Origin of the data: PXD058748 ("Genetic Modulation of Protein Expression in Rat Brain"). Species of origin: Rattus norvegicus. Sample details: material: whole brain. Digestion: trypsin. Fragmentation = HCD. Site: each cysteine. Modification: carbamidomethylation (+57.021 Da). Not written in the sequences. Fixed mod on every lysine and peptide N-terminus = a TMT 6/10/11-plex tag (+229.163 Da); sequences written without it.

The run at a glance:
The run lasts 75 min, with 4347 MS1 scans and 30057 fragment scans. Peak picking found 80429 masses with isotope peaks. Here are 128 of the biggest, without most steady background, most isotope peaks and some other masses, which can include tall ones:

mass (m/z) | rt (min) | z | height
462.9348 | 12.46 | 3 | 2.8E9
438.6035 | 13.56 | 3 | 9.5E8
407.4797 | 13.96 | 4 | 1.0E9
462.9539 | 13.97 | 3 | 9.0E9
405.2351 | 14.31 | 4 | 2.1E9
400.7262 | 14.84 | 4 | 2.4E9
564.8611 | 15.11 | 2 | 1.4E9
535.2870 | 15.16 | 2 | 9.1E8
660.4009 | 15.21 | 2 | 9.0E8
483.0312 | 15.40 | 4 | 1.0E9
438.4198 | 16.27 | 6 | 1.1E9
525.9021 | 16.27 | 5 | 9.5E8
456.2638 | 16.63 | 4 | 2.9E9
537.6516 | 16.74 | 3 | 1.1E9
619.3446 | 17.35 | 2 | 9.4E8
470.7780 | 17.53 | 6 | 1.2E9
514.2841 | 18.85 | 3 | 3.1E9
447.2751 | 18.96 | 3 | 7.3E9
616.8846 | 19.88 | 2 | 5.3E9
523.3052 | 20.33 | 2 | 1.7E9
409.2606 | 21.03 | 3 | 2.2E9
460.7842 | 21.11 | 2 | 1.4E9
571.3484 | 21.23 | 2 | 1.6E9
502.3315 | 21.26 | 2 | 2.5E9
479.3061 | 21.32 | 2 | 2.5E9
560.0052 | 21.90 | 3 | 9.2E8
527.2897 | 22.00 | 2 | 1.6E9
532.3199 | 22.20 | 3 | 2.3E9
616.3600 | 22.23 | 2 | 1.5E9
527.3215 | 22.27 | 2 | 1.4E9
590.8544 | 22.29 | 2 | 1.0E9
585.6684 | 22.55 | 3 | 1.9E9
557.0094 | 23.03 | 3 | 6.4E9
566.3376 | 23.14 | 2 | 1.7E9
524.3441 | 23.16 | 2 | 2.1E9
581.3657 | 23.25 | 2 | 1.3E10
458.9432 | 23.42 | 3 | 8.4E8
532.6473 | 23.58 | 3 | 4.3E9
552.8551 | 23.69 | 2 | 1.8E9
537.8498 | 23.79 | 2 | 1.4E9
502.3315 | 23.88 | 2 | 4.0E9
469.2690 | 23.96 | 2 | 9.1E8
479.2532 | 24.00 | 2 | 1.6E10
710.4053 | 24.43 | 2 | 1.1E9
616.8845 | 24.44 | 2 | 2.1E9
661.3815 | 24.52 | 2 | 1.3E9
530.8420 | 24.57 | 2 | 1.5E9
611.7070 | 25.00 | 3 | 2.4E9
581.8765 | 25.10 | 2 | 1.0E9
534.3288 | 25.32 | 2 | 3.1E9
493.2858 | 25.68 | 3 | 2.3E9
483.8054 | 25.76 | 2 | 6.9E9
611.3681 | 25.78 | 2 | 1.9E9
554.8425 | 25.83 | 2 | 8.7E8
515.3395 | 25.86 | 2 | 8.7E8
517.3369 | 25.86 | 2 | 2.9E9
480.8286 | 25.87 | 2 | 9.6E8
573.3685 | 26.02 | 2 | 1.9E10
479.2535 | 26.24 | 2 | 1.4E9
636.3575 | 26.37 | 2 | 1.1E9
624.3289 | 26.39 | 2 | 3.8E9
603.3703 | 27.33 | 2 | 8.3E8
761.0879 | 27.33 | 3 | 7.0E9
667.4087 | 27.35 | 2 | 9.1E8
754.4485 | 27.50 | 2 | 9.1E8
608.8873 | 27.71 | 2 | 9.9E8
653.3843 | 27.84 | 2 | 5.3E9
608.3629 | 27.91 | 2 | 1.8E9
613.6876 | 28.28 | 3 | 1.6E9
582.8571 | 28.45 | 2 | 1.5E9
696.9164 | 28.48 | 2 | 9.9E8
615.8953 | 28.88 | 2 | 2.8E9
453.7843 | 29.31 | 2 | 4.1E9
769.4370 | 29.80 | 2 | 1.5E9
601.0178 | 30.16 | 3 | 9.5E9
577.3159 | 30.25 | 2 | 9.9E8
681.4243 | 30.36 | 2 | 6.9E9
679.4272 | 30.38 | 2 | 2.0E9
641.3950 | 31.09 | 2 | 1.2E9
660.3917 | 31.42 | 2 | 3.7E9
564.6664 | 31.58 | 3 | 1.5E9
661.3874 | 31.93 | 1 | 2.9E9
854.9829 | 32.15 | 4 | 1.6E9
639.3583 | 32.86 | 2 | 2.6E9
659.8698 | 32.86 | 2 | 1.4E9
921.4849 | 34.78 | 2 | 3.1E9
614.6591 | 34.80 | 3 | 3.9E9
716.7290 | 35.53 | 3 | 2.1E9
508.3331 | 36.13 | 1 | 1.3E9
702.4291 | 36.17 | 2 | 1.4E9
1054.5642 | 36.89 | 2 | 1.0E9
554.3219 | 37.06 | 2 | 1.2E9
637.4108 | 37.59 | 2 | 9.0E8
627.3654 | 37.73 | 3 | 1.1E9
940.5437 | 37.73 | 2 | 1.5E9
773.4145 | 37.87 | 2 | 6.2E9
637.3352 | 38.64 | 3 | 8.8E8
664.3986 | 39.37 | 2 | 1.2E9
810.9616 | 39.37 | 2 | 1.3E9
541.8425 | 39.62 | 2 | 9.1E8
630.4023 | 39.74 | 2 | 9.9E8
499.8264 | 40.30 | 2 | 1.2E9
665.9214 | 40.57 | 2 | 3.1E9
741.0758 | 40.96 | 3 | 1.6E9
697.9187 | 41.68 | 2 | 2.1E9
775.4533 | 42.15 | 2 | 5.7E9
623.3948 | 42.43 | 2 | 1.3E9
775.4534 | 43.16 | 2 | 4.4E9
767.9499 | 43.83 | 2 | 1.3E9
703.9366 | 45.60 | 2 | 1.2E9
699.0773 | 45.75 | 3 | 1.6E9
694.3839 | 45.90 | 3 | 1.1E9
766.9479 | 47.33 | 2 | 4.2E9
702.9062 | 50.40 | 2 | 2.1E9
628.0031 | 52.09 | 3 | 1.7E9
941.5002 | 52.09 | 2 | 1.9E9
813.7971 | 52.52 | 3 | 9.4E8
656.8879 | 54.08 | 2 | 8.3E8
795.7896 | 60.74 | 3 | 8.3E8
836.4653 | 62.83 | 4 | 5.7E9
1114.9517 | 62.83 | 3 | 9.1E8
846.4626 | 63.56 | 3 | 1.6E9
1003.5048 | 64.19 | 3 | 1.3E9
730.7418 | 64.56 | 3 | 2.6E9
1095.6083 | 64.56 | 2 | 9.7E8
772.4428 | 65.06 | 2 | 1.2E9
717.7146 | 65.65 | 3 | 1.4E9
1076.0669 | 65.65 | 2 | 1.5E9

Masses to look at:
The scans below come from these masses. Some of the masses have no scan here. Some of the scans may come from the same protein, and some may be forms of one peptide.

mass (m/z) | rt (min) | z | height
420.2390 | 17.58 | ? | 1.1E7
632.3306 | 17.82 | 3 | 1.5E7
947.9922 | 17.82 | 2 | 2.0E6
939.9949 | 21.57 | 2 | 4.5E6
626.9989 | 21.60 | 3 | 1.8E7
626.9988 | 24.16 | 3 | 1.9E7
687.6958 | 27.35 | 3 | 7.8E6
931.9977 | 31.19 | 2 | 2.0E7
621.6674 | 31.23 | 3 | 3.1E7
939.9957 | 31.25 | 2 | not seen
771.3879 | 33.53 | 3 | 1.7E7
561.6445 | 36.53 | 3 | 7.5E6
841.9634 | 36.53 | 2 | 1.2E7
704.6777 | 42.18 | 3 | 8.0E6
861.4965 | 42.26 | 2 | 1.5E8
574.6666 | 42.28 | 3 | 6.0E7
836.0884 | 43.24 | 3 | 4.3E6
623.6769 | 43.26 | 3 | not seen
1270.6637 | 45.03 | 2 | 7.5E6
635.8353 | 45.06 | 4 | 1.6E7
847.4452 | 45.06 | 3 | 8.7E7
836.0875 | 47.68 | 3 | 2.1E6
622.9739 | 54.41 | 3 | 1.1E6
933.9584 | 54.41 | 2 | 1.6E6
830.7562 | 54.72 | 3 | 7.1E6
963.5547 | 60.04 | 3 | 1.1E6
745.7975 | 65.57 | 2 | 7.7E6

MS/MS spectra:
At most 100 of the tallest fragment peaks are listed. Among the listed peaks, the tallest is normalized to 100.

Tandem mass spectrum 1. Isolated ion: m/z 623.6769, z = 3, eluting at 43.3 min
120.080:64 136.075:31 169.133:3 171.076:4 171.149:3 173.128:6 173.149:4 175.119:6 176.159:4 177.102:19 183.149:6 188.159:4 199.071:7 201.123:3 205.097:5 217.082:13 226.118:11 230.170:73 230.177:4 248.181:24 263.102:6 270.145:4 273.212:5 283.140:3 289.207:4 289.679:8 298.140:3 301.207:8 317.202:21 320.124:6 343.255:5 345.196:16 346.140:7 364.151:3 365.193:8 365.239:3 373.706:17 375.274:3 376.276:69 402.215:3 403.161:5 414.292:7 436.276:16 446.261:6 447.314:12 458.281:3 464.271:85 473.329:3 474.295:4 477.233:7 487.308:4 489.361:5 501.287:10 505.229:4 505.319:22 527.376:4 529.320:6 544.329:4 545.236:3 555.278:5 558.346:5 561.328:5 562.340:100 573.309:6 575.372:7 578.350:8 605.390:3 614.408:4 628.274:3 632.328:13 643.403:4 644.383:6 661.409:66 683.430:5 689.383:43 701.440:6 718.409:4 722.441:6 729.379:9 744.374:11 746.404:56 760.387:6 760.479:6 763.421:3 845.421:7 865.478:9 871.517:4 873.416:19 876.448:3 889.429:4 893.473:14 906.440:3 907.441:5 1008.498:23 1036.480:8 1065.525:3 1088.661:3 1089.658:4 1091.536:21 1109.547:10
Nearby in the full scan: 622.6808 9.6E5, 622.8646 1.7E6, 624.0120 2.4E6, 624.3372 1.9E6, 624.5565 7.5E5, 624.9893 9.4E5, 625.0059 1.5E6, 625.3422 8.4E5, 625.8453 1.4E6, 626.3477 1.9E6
Candidate sequences:
- SFPQGFDTVVGEK 99%
Ions assigned: 376.276 -> y1 | 505.319 -> y2 | 562.340 -> y3 | 661.409 -> y4 | 760.479 -> y5 | 317.202 -> b1 | 464.271 -> b2 | 561.328 -> b3 | 689.383 -> b4 | 746.404 -> b5 | 893.473 -> b6 | 1008.498 -> b7 | 1109.547 -> b8 | 487.308 -> y2-H2O | 544.329 -> y3-H2O | 643.403 -> y4-H2O | 644.383 -> y4-NH3 | 446.261 -> b2-H2O | 729.379 -> b5-NH3 | 876.448 -> b6-NH3 | 1091.536 -> b8-H2O | 289.207 -> a1 | 436.276 -> a2 | 718.409 -> a5 | 865.478 -> a6 | 173.128 -> internal TV-CO | 177.102 -> internal GF-CO | 199.071 -> internal DT-H2O | 201.123 -> internal TV | 205.097 -> internal GF | 217.082 -> internal DT | 226.118 -> internal PQ | 263.102 -> internal FD | 283.140 -> internal PQG | 320.124 -> internal GFD | 346.140 -> internal FDT-H2O | 364.151 -> internal FDT | 545.236 -> internal PQGFD | 120.080 -> immonium F | 230.170 -> whole tag

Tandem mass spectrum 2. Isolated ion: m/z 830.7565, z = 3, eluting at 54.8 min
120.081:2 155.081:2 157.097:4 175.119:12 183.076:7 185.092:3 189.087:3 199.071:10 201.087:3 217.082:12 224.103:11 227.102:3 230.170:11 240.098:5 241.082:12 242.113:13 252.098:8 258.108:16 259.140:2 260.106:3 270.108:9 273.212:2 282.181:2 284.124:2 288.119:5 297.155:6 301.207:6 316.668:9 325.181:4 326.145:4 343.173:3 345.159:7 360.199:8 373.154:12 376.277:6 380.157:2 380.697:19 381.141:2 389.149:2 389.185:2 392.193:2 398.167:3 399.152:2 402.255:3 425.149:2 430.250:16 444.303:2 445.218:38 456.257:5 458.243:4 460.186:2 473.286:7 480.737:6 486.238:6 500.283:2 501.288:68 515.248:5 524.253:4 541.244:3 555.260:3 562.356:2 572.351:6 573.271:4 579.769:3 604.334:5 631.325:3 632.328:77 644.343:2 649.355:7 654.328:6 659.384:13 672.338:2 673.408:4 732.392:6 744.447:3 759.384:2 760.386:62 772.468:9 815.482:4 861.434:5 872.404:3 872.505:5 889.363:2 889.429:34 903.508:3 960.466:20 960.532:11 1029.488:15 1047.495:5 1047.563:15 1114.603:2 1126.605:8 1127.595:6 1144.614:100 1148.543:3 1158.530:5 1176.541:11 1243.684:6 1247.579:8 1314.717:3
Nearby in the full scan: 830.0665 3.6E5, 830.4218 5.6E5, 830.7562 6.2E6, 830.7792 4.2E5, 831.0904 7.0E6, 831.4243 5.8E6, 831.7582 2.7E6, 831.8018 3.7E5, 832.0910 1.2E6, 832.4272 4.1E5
Candidate sequences:
- AEAMQEASEAVPSGMLSVLGQR 99%
Ions assigned: 175.119 -> y1 | 360.199 -> y3 | 473.286 -> y4 | 572.351 -> y5 | 659.384 -> y6 | 772.468 -> y7 | 903.508 -> y8 | 960.532 -> y9 | 1047.563 -> y10 | 1144.614 -> y11 | 1243.684 -> y12 | 1314.717 -> y13 | 301.207 -> b1 | 430.250 -> b2 | 501.288 -> b3 | 632.328 -> b4 | 760.386 -> b5 | 889.429 -> b6 | 960.466 -> b7 | 1047.495 -> b8 | 1176.541 -> b9 | 1247.579 -> b10 | 343.173 -> y3-NH3 | 456.257 -> y4-NH3 | 1126.605 -> y11-H2O | 1127.595 -> y11-NH3 | 649.355 -> y13-NH3++ | 872.404 -> b6-NH3 | 1029.488 -> b8-H2O | 1158.530 -> b9-H2O | 273.212 -> a1 | 402.255 -> a2 | 604.334 -> a4 | 732.392 -> a5 | 861.434 -> a6 | 1148.543 -> a9 | 157.097 -> internal PS-CO | 183.076 -> internal EA-H2O | 185.092 -> internal PS | 189.087 -> internal SE-CO | 199.071 -> internal SE-H2O | 201.087 -> internal EA | 217.082 -> internal SE | 224.103 -> internal PSG-H2O | 240.098 -> internal QE-H2O | 242.113 -> internal PSG | 258.108 -> internal QE | 260.106 -> internal MQ | 270.108 -> internal EAS-H2O | 288.119 -> internal EAS | 373.154 -> internal PSGM | 389.149 -> internal MQE | 389.185 -> internal SGML | 460.186 -> internal EAMQ | 486.238 -> internal PSGML | 573.271 -> internal PSGMLS | 230.170 -> whole tag

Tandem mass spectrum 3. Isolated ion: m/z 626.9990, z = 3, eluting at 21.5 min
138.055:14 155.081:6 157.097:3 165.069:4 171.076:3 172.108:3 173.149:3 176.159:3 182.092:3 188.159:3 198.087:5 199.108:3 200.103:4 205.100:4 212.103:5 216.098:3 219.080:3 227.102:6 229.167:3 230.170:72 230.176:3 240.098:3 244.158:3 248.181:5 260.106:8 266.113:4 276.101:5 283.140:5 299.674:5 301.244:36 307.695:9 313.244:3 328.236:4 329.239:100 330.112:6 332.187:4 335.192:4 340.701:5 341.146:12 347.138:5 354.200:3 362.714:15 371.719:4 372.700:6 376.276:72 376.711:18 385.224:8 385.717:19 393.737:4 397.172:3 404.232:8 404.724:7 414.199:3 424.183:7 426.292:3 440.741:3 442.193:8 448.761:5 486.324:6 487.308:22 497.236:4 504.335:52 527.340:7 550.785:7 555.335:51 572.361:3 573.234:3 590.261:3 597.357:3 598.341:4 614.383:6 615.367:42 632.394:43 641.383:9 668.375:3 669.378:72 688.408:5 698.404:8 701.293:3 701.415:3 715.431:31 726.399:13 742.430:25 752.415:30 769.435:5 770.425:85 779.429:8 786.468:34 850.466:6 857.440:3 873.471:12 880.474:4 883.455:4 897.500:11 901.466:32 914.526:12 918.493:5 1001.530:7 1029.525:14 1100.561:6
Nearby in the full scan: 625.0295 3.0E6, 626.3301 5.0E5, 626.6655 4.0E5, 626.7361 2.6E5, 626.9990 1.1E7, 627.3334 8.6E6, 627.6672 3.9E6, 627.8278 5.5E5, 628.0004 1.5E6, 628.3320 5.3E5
Candidate sequences:
- VPENTMQAM[Oxidation]QQK 99%
Ions assigned: 376.276 -> y1 | 504.335 -> y2 | 632.394 -> y3 | 779.429 -> y4 | 850.466 -> y5 | 329.239 -> b1 | 426.292 -> b2 | 555.335 -> b3 | 669.378 -> b4 | 770.425 -> b5 | 901.466 -> b6 | 1029.525 -> b7 | 1100.561 -> b8 | 486.324 -> y2-H2O | 487.308 -> y2-NH3 | 244.158 -> y2-NH3++ | 614.383 -> y3-H2O | 615.367 -> y3-NH3 | 715.431 -> y4-CH4SO | 786.468 -> y5-CH4SO | 914.526 -> y6-CH4SO | 752.415 -> b5-H2O | 883.455 -> b6-H2O | 301.244 -> a1 | 527.340 -> a3 | 641.383 -> a4 | 742.430 -> a5 | 873.471 -> a6 | 1001.530 -> a7 | 172.108 -> internal QA-CO | 198.087 -> internal NT-H2O | 199.108 -> internal PE-CO | 200.103 -> internal QA | 216.098 -> internal NT | 219.080 -> internal AM[Oxidation] | 227.102 -> internal PE | 260.106 -> internal MQ | 276.101 -> internal M[Oxidation]Q | 341.146 -> internal PEN | 347.138 -> internal NTM | 442.193 -> internal PENT | 573.234 -> internal PENTM | 701.293 -> internal PENTMQ | 230.170 -> whole tag

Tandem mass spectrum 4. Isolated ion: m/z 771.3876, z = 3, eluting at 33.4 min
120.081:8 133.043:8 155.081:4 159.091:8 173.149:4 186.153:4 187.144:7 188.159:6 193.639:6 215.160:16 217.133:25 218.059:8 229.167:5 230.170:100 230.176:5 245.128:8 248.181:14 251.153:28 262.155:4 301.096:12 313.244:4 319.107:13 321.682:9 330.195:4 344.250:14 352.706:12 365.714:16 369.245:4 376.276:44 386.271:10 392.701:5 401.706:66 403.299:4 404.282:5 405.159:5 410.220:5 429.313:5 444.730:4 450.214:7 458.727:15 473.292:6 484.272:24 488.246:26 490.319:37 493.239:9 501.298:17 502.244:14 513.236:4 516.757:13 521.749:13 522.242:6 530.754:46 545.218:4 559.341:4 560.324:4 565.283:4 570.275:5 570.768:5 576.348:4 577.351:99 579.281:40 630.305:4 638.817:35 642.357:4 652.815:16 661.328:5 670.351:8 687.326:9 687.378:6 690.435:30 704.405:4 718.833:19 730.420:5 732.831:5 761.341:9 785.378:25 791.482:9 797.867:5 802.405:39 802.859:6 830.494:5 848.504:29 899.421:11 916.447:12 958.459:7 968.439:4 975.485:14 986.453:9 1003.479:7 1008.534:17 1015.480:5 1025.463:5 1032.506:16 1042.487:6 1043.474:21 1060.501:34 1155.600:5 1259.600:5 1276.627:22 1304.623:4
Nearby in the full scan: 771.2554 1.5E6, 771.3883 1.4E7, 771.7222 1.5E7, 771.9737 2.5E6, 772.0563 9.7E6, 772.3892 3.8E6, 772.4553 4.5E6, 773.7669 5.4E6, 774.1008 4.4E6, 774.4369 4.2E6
Candidate sequences:
- RDWDNSGPFCGTISNK 99%
Ions assigned: 376.276 -> y1 | 490.319 -> y2 | 577.351 -> y3 | 690.435 -> y4 | 791.482 -> y5 | 848.504 -> y6 | 1008.534 -> y7 | 1155.600 -> y8 | 386.271 -> b1 | 193.639 -> b1++ | 501.298 -> b2 | 251.153 -> b2++ | 687.378 -> b3 | 802.405 -> b4 | 401.706 -> b4++ | 916.447 -> b5 | 458.727 -> b5++ | 1003.479 -> b6 | 502.244 -> b6++ | 1060.501 -> b7 | 530.754 -> b7++ | 579.281 -> b8++ | 1304.623 -> b9 | 652.815 -> b9++ | 732.831 -> b10++ | 761.341 -> b11++ | 473.292 -> y2-NH3 | 559.341 -> y3-H2O | 560.324 -> y3-NH3 | 830.494 -> y6-H2O | 484.272 -> b2-NH3 | 670.351 -> b3-NH3 | 785.378 -> b4-NH3 | 392.701 -> b4-H2O++ | 899.421 -> b5-NH3 | 450.214 -> b5-NH3++ | 986.453 -> b6-NH3 | 493.239 -> b6-H2O++ | 1042.487 -> b7-H2O | 1043.474 -> b7-NH3 | 521.749 -> b7-H2O++ | 522.242 -> b7-NH3++ | 570.275 -> b8-H2O++ | 570.768 -> b8-NH3++ | 802.859 -> b12-H2O++ | 975.485 -> a6 | 1032.506 -> a7 | 1276.627 -> a9 | 155.081 -> internal GP | 217.133 -> internal PF-CO | 218.059 -> internal CG | 245.128 -> internal PF | 301.096 -> internal CGT-H2O | 319.107 -> internal CGT | 405.159 -> internal PFC | 120.081 -> immonium F | 133.043 -> immonium C(cam) | 159.091 -> immonium W | 230.170 -> whole tag

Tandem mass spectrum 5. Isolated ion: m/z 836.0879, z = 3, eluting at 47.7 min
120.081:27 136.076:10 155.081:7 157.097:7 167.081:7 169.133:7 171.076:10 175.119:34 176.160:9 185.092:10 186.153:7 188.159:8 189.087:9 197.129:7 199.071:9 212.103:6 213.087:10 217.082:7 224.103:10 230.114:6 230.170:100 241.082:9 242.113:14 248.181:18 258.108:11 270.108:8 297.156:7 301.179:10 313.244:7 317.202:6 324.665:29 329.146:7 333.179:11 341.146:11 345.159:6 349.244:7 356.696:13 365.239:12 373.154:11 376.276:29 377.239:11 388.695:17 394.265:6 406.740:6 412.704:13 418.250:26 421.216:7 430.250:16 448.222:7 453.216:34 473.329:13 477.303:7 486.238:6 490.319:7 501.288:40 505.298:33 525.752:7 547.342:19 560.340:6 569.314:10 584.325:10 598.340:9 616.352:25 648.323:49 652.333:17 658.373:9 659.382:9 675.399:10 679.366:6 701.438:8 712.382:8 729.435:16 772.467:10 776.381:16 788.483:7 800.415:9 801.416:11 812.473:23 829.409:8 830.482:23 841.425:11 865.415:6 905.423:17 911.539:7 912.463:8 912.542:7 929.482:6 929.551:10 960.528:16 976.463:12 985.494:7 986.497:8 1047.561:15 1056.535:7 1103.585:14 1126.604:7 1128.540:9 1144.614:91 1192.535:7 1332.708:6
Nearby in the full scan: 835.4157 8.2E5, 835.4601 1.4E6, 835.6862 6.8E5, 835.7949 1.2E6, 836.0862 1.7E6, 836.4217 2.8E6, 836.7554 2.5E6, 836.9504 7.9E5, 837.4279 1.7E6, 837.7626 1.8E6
Relative to scan 2, the neutral mass is about 15.99 Da heavier. The peaks in common include that scan's b2, b3, y1, y6, y7, y9, y10 and y11. Shifted by that mass: that scan's b4 to 648.323, b5 to 776.381, b6 to 905.423, b7 to 976.463, b9 to 1192.535.
Candidate sequences:
- AEAM[Oxidation]QEASEAVPSGMLSVLGQR 99%
Ions assigned: 175.119 -> y1 | 659.382 -> y6 | 772.467 -> y7 | 960.528 -> y9 | 1047.561 -> y10 | 1144.614 -> y11 | 801.416 -> y16++ | 430.250 -> b2 | 501.288 -> b3 | 648.323 -> b4 | 776.381 -> b5 | 905.423 -> b6 | 976.463 -> b7 | 1192.535 -> b9 | 1126.604 -> y11-H2O | 584.325 -> b4-CH4SO | 712.382 -> b5-CH4SO | 841.425 -> b6-CH4SO | 912.463 -> b7-CH4SO | 1128.540 -> b9-CH4SO | 224.103 -> internal PSG-H2O | 242.113 -> internal PSG | 329.146 -> internal QEA | 373.154 -> internal PSGM | 486.238 -> internal PSGML | 230.170 -> whole tag
Another precursor seems to contribute: STPTLTVFPPSTEELQGNK, charge 3, m/z 835.46; its peaks: 376.276 -> y1 | 418.250 -> b2 | 490.319 -> y2 | 547.342 -> y3 | 616.352 -> b4 | 675.399 -> y4 | 729.435 -> b5 | 788.483 -> y5 | 830.482 -> b6 | 929.551 -> b7

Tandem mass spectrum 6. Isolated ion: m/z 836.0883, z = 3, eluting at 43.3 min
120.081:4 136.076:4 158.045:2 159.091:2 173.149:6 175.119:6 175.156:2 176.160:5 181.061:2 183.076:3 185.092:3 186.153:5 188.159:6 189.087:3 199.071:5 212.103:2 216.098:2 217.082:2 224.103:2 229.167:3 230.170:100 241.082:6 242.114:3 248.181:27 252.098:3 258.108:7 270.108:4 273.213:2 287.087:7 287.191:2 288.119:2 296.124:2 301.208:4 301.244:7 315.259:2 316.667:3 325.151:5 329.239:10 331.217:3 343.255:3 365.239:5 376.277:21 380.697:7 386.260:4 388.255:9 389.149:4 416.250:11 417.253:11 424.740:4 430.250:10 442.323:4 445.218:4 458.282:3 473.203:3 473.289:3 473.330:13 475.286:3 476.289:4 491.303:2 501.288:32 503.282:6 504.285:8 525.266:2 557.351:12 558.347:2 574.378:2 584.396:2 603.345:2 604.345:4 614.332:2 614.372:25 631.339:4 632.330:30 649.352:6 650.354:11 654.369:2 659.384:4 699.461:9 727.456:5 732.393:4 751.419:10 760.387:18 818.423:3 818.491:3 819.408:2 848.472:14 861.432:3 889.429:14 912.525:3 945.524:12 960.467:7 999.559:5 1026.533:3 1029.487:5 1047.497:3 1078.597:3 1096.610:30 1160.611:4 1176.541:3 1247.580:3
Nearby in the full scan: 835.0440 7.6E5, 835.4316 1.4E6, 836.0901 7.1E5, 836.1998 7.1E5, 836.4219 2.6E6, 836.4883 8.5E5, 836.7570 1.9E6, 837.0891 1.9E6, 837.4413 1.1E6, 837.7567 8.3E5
The same precursor as scan 5, but 4 min earlier. A modification may sit on another residue here, which would move the fragments between the two sites. Shared peaks include that scan's b2, b3, y1 and y6.
Candidate sequences:
- AEAMQEASEAVPSGM[Oxidation]LSVLGQR 99%
Ions assigned: 175.119 -> y1 | 659.384 -> y6 | 1160.611 -> y11 | 301.208 -> b1 | 430.250 -> b2 | 501.288 -> b3 | 632.330 -> b4 | 760.387 -> b5 | 889.429 -> b6 | 960.467 -> b7 | 1047.497 -> b8 | 1176.541 -> b9 | 1247.580 -> b10 | 912.525 -> y9-CH4SO | 999.559 -> y10-CH4SO | 1096.610 -> y11-CH4SO | 1029.487 -> b8-H2O | 273.213 -> a1 | 732.393 -> a5 | 861.432 -> a6 | 224.103 -> internal PSG-H2O | 242.114 -> internal PSG | 270.108 -> internal EAS-H2O | 288.119 -> internal EAS | 389.149 -> internal MQE | 230.170 -> whole tag

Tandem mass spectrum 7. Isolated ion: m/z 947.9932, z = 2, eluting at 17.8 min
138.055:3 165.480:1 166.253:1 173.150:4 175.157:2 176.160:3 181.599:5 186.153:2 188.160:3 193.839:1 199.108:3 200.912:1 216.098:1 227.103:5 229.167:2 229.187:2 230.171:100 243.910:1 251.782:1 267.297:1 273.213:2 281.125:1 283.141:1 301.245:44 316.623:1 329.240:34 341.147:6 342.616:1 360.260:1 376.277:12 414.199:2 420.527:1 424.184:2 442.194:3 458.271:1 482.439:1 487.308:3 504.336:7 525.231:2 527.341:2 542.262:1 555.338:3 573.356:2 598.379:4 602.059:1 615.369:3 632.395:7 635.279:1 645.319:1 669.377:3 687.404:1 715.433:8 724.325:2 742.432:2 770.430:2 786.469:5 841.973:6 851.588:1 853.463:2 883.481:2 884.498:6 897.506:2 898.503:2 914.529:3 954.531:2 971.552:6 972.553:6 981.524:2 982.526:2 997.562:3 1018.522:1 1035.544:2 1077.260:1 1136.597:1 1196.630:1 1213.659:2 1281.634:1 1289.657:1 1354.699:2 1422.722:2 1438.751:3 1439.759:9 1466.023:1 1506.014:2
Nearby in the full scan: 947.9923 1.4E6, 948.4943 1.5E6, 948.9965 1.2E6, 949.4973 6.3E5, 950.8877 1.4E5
Compared with scan 3, the neutral mass is about 16.00 Da heavier. Recurring here: scan 3's b1, b3, b4, b5, y1, y2 and y3.
Candidate sequences:
- VPENTM[Oxidation]QAM[Oxidation]QQK 99%
Ions assigned: 376.277 -> y1 | 504.336 -> y2 | 632.395 -> y3 | 329.240 -> b1 | 555.338 -> b3 | 669.377 -> b4 | 770.430 -> b5 | 487.308 -> y2-NH3 | 615.369 -> y3-NH3 | 715.433 -> y4-CH4SO | 786.469 -> y5-CH4SO | 914.529 -> y6-CH4SO | 853.463 -> b6-CH4SO | 981.524 -> b7-CH4SO | 301.245 -> a1 | 527.341 -> a3 | 742.432 -> a5 | 341.147 -> internal PEN | 442.194 -> internal PENT | 230.171 -> whole tag | 982.526 -> b7-CH4SO iso1

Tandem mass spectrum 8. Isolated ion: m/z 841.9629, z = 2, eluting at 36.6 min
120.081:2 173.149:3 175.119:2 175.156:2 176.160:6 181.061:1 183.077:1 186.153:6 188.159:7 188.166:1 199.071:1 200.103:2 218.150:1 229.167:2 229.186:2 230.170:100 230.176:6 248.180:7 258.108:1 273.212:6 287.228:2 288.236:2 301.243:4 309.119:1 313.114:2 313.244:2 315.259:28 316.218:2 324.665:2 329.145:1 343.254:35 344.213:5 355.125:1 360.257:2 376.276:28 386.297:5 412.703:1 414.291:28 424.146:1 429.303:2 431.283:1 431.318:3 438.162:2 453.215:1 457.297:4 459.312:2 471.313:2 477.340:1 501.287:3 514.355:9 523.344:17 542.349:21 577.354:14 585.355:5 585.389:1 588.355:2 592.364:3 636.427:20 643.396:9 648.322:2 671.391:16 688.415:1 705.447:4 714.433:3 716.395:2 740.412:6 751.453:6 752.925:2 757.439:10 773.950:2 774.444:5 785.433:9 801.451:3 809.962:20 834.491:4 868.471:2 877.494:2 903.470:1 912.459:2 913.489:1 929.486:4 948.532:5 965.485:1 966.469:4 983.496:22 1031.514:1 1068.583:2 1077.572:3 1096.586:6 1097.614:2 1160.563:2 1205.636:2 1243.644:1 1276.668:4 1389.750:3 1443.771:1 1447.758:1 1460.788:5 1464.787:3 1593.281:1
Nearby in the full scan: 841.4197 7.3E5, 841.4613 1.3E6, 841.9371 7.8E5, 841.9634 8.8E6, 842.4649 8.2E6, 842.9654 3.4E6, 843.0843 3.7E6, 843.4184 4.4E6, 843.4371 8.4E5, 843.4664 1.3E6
Candidate sequences:
- LAQENM[Oxidation]DLFK 99%
Ions assigned: 376.276 -> y1 | 523.344 -> y2 | 636.427 -> y3 | 751.453 -> y4 | 343.254 -> b1 | 414.291 -> b2 | 542.349 -> b3 | 671.391 -> b4 | 785.433 -> b5 | 834.491 -> y5-CH4SO | 948.532 -> y6-CH4SO | 1077.572 -> y7-CH4SO | 1205.636 -> y8-CH4SO | 1276.668 -> y9-CH4SO | 868.471 -> b6-CH4SO | 983.496 -> b7-CH4SO | 1096.586 -> b8-CH4SO | 1243.644 -> b9-CH4SO | 315.259 -> a1 | 386.297 -> a2 | 514.355 -> a3 | 643.396 -> a4 | 757.439 -> a5 | 809.962 -> parent-CH4SO++ | 329.145 -> internal AQE | 120.081 -> immonium F | 230.170 -> whole tag

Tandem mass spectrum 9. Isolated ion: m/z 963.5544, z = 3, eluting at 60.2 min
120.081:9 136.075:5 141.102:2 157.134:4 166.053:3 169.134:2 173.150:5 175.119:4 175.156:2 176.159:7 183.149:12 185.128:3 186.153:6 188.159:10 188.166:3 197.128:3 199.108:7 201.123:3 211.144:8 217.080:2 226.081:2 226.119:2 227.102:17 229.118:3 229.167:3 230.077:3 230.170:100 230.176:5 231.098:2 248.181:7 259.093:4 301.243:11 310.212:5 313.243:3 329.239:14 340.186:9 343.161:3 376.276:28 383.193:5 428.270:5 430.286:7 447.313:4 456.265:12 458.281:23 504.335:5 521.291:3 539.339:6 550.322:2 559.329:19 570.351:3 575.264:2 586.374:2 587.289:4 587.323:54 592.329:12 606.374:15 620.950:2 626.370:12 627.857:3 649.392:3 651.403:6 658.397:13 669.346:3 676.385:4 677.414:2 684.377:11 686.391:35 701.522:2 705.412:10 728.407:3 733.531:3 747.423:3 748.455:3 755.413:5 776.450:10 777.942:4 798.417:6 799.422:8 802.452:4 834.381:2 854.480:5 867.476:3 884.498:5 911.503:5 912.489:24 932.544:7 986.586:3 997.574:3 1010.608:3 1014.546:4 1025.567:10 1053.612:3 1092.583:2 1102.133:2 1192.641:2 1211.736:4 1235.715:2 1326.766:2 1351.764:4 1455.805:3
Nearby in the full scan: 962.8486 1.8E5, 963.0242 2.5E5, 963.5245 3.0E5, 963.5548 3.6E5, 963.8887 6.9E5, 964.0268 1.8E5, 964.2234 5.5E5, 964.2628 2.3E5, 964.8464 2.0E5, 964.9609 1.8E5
Candidate sequences:
- VEEVPELPLVVEDKVESYK 99%
Ions assigned: 376.276 -> y1 | 539.339 -> y2 | 626.370 -> y3 | 755.413 -> y4 | 854.480 -> y5 | 1211.736 -> y6 | 606.374 -> y6++ | 1326.766 -> y7 | 1455.805 -> y8 | 728.407 -> y8++ | 777.942 -> y9++ | 932.544 -> y12++ | 1053.612 -> y14++ | 1102.133 -> y15++ | 329.239 -> b1 | 458.281 -> b2 | 587.323 -> b3 | 686.391 -> b4 | 912.489 -> b6 | 1025.567 -> b7 | 1235.715 -> b9 | 301.243 -> a1 | 430.286 -> a2 | 559.329 -> a3 | 658.397 -> a4 | 997.574 -> a7 | 310.212 -> internal PLV | 340.186 -> internal PEL | 550.322 -> internal PELPL | 586.374 -> internal KVE | 649.392 -> internal PELPLV | 136.075 -> immonium Y | 230.170 -> whole tag

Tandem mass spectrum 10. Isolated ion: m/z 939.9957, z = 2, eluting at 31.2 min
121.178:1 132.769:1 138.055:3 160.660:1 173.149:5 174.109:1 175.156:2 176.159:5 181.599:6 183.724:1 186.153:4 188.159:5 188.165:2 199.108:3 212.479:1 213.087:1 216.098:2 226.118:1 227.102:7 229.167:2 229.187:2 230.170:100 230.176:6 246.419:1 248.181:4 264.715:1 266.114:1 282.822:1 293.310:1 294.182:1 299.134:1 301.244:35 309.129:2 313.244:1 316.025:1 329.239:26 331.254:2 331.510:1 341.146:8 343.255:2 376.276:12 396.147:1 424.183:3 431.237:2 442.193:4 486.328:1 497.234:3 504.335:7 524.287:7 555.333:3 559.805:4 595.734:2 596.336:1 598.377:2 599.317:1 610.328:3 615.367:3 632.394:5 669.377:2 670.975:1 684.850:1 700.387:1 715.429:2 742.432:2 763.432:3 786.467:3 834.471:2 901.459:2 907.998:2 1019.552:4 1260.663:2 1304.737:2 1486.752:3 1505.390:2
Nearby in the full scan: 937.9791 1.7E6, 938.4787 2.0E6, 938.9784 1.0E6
The same neutral mass as scan 3, in a different charge state, but 10 min later. A modification may sit on another residue here, which would move the fragments between the two sites. The peaks in common include that scan's b1, b3, b4, y1, y2 and y3.
Candidate sequences:
- VPENTM[Oxidation]QAMQQK 99%
Ions assigned: 376.276 -> y1 | 504.335 -> y2 | 632.394 -> y3 | 763.432 -> y4 | 834.471 -> y5 | 329.239 -> b1 | 555.333 -> b3 | 669.377 -> b4 | 486.328 -> y2-H2O | 615.367 -> y3-NH3 | 1260.663 -> y9-CH4SO | 1486.752 -> y11-CH4SO | 301.244 -> a1 | 907.998 -> parent-CH4SO++ | 341.146 -> internal PEN | 442.193 -> internal PENT | 230.170 -> whole tag

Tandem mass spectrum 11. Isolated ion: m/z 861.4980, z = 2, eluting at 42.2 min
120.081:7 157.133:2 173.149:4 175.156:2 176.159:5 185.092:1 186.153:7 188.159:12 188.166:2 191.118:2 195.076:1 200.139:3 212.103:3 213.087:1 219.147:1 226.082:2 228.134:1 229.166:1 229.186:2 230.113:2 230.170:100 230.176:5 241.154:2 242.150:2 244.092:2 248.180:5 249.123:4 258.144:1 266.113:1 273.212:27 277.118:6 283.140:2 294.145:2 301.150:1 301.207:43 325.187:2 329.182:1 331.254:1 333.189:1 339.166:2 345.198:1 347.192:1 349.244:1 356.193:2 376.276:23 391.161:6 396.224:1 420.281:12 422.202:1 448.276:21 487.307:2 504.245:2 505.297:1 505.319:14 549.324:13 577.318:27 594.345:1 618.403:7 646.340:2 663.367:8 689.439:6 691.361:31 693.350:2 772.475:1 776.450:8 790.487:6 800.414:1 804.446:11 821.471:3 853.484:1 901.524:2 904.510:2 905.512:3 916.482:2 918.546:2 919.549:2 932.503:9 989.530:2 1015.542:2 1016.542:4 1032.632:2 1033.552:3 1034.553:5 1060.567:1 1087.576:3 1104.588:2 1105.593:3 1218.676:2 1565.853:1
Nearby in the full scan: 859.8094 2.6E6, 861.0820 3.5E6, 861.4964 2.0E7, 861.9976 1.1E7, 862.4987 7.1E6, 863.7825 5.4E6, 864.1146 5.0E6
Candidate sequences:
- AFENLQTAIEK 99%
Ions assigned: 376.276 -> y1 | 505.319 -> y2 | 618.403 -> y3 | 689.439 -> y4 | 790.487 -> y5 | 918.546 -> y6 | 301.207 -> b1 | 448.276 -> b2 | 577.318 -> b3 | 691.361 -> b4 | 804.446 -> b5 | 932.503 -> b6 | 1033.552 -> b7 | 1104.588 -> b8 | 487.307 -> y2-H2O | 772.475 -> y5-H2O | 901.524 -> y6-NH3 | 1015.542 -> b7-H2O | 273.212 -> a1 | 420.281 -> a2 | 549.324 -> a3 | 663.367 -> a4 | 776.450 -> a5 | 904.510 -> a6 | 200.139 -> internal NL-CO | 212.103 -> internal QT-H2O | 226.082 -> internal EN-H2O | 228.134 -> internal NL | 230.113 -> internal QT | 242.150 -> internal LQ | 244.092 -> internal EN | 249.123 -> internal FE-CO | 277.118 -> internal FE | 283.140 -> internal QTA-H2O | 301.150 -> internal QTA | 356.193 -> internal NLQ | 391.161 -> internal FEN | 504.245 -> internal FENL | 120.081 -> immonium F | 230.170 -> whole tag

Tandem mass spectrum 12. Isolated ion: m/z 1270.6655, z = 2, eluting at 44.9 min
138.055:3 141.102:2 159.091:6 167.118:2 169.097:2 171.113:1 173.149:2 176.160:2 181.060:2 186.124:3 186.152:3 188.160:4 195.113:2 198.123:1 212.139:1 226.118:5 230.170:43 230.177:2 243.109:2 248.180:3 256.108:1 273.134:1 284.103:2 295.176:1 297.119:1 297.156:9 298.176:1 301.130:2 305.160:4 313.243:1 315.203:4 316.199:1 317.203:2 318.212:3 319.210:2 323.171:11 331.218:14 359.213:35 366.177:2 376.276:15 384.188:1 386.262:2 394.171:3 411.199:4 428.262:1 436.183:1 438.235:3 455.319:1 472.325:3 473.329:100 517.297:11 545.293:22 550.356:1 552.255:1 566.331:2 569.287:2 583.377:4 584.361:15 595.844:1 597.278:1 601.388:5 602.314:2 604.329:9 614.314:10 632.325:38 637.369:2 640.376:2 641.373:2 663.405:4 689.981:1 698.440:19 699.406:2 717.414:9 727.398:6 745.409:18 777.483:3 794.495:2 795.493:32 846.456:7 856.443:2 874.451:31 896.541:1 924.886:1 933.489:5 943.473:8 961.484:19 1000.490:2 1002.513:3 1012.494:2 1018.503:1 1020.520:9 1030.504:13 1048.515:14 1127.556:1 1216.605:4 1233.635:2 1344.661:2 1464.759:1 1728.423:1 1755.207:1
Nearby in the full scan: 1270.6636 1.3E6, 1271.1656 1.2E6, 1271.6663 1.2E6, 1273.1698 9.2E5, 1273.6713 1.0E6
Candidate sequences:
- EWSLESSPAQNWTPPQPK 99%
Ions assigned: 376.276 -> y1 | 473.329 -> y2 | 601.388 -> y3 | 698.440 -> y4 | 795.493 -> y5 | 896.541 -> y6 | 359.213 -> b1 | 545.293 -> b2 | 632.325 -> b3 | 745.409 -> b4 | 874.451 -> b5 | 961.484 -> b6 | 1048.515 -> b7 | 1216.605 -> b9 | 1344.661 -> b10 | 455.319 -> y2-H2O | 583.377 -> y3-H2O | 584.361 -> y3-NH3 | 614.314 -> b3-H2O | 727.398 -> b4-H2O | 856.443 -> b5-H2O | 943.473 -> b6-H2O | 1030.504 -> b7-H2O | 1127.556 -> b8-H2O | 331.218 -> a1 | 517.297 -> a2 | 604.329 -> a3 | 717.414 -> a4 | 846.456 -> a5 | 933.489 -> a6 | 1020.520 -> a7 | 141.102 -> internal PA-CO | 167.118 -> internal PP-CO | 169.097 -> internal PA | 195.113 -> internal PP | 198.123 -> internal PQ-CO | 226.118 -> internal PQ | 243.109 -> internal QN | 273.134 -> internal NW-CO | 297.156 -> internal PAQ | 301.130 -> internal NW | 323.171 -> internal PPQ | 384.188 -> internal SPAQ | 411.199 -> internal PAQN | 597.278 -> internal PAQNW | 159.091 -> immonium W | 230.170 -> whole tag

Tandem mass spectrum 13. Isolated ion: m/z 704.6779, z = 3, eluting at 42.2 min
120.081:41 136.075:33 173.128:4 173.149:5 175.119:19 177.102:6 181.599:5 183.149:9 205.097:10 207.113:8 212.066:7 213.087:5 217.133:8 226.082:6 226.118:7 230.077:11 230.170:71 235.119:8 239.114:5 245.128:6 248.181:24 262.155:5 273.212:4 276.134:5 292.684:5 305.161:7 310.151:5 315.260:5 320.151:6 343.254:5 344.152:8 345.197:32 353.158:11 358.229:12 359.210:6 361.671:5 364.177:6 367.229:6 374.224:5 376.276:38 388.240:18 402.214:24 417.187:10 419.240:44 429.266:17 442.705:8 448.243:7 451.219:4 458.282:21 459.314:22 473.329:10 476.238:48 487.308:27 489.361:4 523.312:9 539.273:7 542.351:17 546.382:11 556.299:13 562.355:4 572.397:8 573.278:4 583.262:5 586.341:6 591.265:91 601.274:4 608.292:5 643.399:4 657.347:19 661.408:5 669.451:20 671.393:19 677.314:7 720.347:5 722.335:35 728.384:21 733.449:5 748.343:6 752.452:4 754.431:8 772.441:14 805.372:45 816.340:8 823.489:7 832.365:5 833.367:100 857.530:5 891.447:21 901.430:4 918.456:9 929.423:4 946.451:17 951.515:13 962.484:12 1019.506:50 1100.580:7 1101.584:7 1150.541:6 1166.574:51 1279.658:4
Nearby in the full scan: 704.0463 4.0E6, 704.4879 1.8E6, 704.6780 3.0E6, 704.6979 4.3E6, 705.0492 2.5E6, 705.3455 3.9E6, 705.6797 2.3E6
Candidate sequences:
- DMDNQIFGAYATHPFR 99%
Ions assigned: 175.119 -> y1 | 419.240 -> y3 | 556.299 -> y4 | 657.347 -> y5 | 728.384 -> y6 | 891.447 -> y7 | 962.484 -> y8 | 1019.506 -> y9 | 1166.574 -> y10 | 1279.658 -> y11 | 345.197 -> b1 | 476.238 -> b2 | 591.265 -> b3 | 833.367 -> b5 | 946.451 -> b6 | 1150.541 -> b8 | 305.161 -> y2-NH3 | 402.214 -> y3-NH3 | 539.273 -> y4-NH3 | 816.340 -> b5-NH3 | 929.423 -> b6-NH3 | 448.243 -> a2 | 805.372 -> a5 | 918.456 -> a6 | 177.102 -> internal FG-CO | 205.097 -> internal FG | 217.133 -> internal PF-CO | 230.077 -> internal DN | 235.119 -> internal HP | 239.114 -> internal TH | 245.128 -> internal PF | 276.134 -> internal FGA | 310.151 -> internal ATH | 120.081 -> immonium F | 136.075 -> immonium Y | 230.170 -> whole tag

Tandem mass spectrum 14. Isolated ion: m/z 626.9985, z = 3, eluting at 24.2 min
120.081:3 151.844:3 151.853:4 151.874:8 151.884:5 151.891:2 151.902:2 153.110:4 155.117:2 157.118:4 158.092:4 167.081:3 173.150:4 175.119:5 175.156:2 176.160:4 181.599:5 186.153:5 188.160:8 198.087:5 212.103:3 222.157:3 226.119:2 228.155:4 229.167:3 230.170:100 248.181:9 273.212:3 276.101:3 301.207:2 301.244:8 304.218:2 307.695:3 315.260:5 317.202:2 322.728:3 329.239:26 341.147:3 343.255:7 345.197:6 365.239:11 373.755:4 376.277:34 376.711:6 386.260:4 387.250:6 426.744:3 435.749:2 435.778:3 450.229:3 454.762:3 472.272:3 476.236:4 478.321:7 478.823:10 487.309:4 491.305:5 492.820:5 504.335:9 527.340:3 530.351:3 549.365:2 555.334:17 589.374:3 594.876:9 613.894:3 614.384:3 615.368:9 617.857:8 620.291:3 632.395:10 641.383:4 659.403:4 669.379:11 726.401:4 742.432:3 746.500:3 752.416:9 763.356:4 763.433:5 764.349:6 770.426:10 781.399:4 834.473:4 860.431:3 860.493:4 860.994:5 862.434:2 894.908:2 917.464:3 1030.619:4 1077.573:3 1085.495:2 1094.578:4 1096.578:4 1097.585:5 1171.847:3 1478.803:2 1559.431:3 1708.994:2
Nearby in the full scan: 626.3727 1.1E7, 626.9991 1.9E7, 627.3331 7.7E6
Same precursor as scan 3, but 3 min later. A modification may sit on another residue here, which would move the fragments between the two sites. Recurring here: that scan's b1, b3, b4, b5, y1, y2 and y3.
Candidate sequences:
- VPENTM[Oxidation]QAMQQK 99%
Ions assigned: 376.277 -> y1 | 504.335 -> y2 | 632.395 -> y3 | 763.433 -> y4 | 834.473 -> y5 | 329.239 -> b1 | 555.334 -> b3 | 669.379 -> b4 | 770.426 -> b5 | 917.464 -> b6 | 487.309 -> y2-NH3 | 614.384 -> y3-H2O | 615.368 -> y3-NH3 | 752.416 -> b5-H2O | 301.244 -> a1 | 527.340 -> a3 | 641.383 -> a4 | 742.432 -> a5 | 341.147 -> internal PEN | 230.170 -> whole tag

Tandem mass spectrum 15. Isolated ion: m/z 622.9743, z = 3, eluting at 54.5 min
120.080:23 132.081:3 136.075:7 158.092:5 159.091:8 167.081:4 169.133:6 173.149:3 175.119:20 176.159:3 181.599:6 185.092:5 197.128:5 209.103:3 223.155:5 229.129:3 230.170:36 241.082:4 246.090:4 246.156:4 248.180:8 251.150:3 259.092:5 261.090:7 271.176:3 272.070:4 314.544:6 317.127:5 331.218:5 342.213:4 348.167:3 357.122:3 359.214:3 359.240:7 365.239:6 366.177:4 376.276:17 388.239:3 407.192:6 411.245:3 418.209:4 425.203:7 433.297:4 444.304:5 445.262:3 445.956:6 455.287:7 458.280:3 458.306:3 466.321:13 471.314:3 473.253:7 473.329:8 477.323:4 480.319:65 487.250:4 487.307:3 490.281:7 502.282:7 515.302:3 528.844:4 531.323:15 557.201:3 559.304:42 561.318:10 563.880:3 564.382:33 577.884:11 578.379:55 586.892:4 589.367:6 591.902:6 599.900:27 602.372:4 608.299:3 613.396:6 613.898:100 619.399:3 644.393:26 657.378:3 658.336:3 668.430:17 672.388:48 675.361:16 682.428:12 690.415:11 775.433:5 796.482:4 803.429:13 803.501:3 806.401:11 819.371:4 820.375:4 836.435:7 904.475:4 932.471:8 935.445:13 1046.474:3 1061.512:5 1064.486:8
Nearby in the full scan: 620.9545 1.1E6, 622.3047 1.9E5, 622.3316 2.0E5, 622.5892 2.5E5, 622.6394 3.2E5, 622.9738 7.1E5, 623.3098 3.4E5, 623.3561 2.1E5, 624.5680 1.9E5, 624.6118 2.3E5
Candidate sequences:
- GTGGGLMEEMNAMLAR 99%
Ions assigned: 175.119 -> y1 | 246.156 -> y2 | 359.240 -> y3 | 490.281 -> y4 | 561.318 -> y5 | 675.361 -> y6 | 806.401 -> y7 | 935.445 -> y8 | 1064.486 -> y9 | 388.239 -> b2 | 445.262 -> b3 | 502.282 -> b4 | 559.304 -> b5 | 672.388 -> b6 | 803.429 -> b7 | 932.471 -> b8 | 1061.512 -> b9 | 158.092 -> y1-NH3 | 229.129 -> y2-NH3 | 342.213 -> y3-NH3 | 473.253 -> y4-NH3 | 658.336 -> y6-NH3 | 1046.474 -> y9-H2O | 644.393 -> a6 | 775.433 -> a7 | 904.475 -> a8 | 317.127 -> internal MNA | 230.170 -> whole tag

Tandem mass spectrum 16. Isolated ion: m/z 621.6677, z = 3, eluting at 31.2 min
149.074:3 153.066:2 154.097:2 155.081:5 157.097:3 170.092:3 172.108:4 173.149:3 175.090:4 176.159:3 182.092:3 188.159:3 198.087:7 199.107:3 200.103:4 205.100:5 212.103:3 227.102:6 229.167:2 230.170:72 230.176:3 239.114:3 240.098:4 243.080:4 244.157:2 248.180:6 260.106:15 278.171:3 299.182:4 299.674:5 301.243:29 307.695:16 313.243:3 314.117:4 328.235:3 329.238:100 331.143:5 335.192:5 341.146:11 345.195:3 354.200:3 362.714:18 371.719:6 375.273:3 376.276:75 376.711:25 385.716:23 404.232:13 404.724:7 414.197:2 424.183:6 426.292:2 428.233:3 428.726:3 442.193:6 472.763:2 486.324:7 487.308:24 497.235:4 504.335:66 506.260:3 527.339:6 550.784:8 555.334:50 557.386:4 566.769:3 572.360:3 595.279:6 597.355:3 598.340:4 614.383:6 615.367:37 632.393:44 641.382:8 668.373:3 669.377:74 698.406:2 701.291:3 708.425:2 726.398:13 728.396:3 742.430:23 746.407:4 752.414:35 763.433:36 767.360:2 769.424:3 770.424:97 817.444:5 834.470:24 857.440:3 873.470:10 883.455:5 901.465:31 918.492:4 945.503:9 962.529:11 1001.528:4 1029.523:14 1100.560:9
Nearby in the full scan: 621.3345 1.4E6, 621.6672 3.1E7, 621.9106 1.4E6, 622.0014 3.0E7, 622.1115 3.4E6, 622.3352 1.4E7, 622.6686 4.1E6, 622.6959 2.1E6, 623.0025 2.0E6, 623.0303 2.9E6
Relative to scan 14, the neutral mass is about 15.99 Da lighter. Shared peaks include scan 14's b3, b4, b5, y1, y2, y3, y4 and y5. Shifted by that mass: that scan's b6 to 901.465.
Candidate sequences:
- VPENTMQAMQQK 99%
Ions assigned: 376.276 -> y1 | 504.335 -> y2 | 632.393 -> y3 | 763.433 -> y4 | 834.470 -> y5 | 962.529 -> y6 | 329.238 -> b1 | 426.292 -> b2 | 555.334 -> b3 | 669.377 -> b4 | 770.424 -> b5 | 901.465 -> b6 | 1029.523 -> b7 | 1100.560 -> b8 | 486.324 -> y2-H2O | 487.308 -> y2-NH3 | 244.157 -> y2-NH3++ | 614.383 -> y3-H2O | 615.367 -> y3-NH3 | 746.407 -> y4-NH3 | 817.444 -> y5-NH3 | 945.503 -> y6-NH3 | 752.414 -> b5-H2O | 883.455 -> b6-H2O | 301.243 -> a1 | 527.339 -> a3 | 641.382 -> a4 | 742.430 -> a5 | 873.470 -> a6 | 1001.528 -> a7 | 172.108 -> internal QA-CO | 199.107 -> internal PE-CO | 200.103 -> internal QA | 227.102 -> internal PE | 260.106 -> internal MQ | 331.143 -> internal MQA | 341.146 -> internal PEN | 442.193 -> internal PENT | 701.291 -> internal PENTMQ | 230.170 -> whole tag

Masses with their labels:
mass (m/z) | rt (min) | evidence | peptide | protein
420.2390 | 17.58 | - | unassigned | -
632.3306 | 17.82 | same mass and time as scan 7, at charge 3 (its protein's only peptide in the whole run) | VPENTM[Oxidation]QAM[Oxidation]QQK | Actn1 (rests on one peptide)
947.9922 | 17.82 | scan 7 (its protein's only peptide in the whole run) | VPENTM[Oxidation]QAM[Oxidation]QQK | Actn1 (rests on one peptide)
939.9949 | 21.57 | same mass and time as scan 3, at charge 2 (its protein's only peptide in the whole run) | VPENTMQAM[Oxidation]QQK | Actn1 (rests on one peptide)
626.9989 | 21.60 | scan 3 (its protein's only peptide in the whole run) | VPENTMQAM[Oxidation]QQK | Actn1 (rests on one peptide)
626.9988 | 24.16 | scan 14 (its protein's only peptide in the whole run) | VPENTM[Oxidation]QAMQQK | Actn1 (rests on one peptide)
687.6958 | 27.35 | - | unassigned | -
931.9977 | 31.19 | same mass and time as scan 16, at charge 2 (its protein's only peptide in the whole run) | VPENTMQAMQQK | Actn1 (rests on one peptide)
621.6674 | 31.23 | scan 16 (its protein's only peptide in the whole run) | VPENTMQAMQQK | Actn1 (rests on one peptide)
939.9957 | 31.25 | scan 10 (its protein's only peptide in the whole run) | VPENTM[Oxidation]QAMQQK | Actn1 (rests on one peptide)
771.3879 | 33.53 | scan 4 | RDWDNSGPFCGTISNK | Pals2
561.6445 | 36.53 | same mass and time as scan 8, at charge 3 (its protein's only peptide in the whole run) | LAQENM[Oxidation]DLFK | Ctnna1 (rests on one peptide)
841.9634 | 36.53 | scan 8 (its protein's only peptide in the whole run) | LAQENM[Oxidation]DLFK | Ctnna1 (rests on one peptide)
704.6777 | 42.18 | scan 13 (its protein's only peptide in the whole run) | DMDNQIFGAYATHPFR | Ncoa7 (rests on one peptide)
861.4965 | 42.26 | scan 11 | AFENLQTAIEK | Pals2
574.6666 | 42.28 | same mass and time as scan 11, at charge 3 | AFENLQTAIEK | Pals2
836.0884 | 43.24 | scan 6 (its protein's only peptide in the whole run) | AEAMQEASEAVPSGM[Oxidation]LSVLGQR | Mcat (rests on one peptide)
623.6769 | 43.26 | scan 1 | SFPQGFDTVVGEK | Abcb10
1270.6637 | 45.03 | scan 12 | EWSLESSPAQNWTPPQPK | Arfgap1
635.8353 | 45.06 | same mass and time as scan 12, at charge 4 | EWSLESSPAQNWTPPQPK | Arfgap1
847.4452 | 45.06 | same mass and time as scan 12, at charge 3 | EWSLESSPAQNWTPPQPK | Arfgap1
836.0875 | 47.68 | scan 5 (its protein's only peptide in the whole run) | AEAM[Oxidation]QEASEAVPSGMLSVLGQR | Mcat (rests on one peptide)
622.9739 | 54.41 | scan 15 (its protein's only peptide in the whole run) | GTGGGLMEEMNAMLAR | Vasp (rests on one peptide)
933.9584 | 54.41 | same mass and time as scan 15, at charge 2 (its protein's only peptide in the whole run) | GTGGGLMEEMNAMLAR | Vasp (rests on one peptide)
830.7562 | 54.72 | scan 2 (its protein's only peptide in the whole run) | AEAMQEASEAVPSGMLSVLGQR | Mcat (rests on one peptide)
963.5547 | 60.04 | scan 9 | VEEVPELPLVVEDKVESYK | Rpl4
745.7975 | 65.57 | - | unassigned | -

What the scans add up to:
- Scans 4 and 11: 2 peptides of Protein associated with LIN7 2, MAGUK p55 family member (Pals2, B5DFE0). These scans cover residues 315-330 and 542-552 of its 566 residues.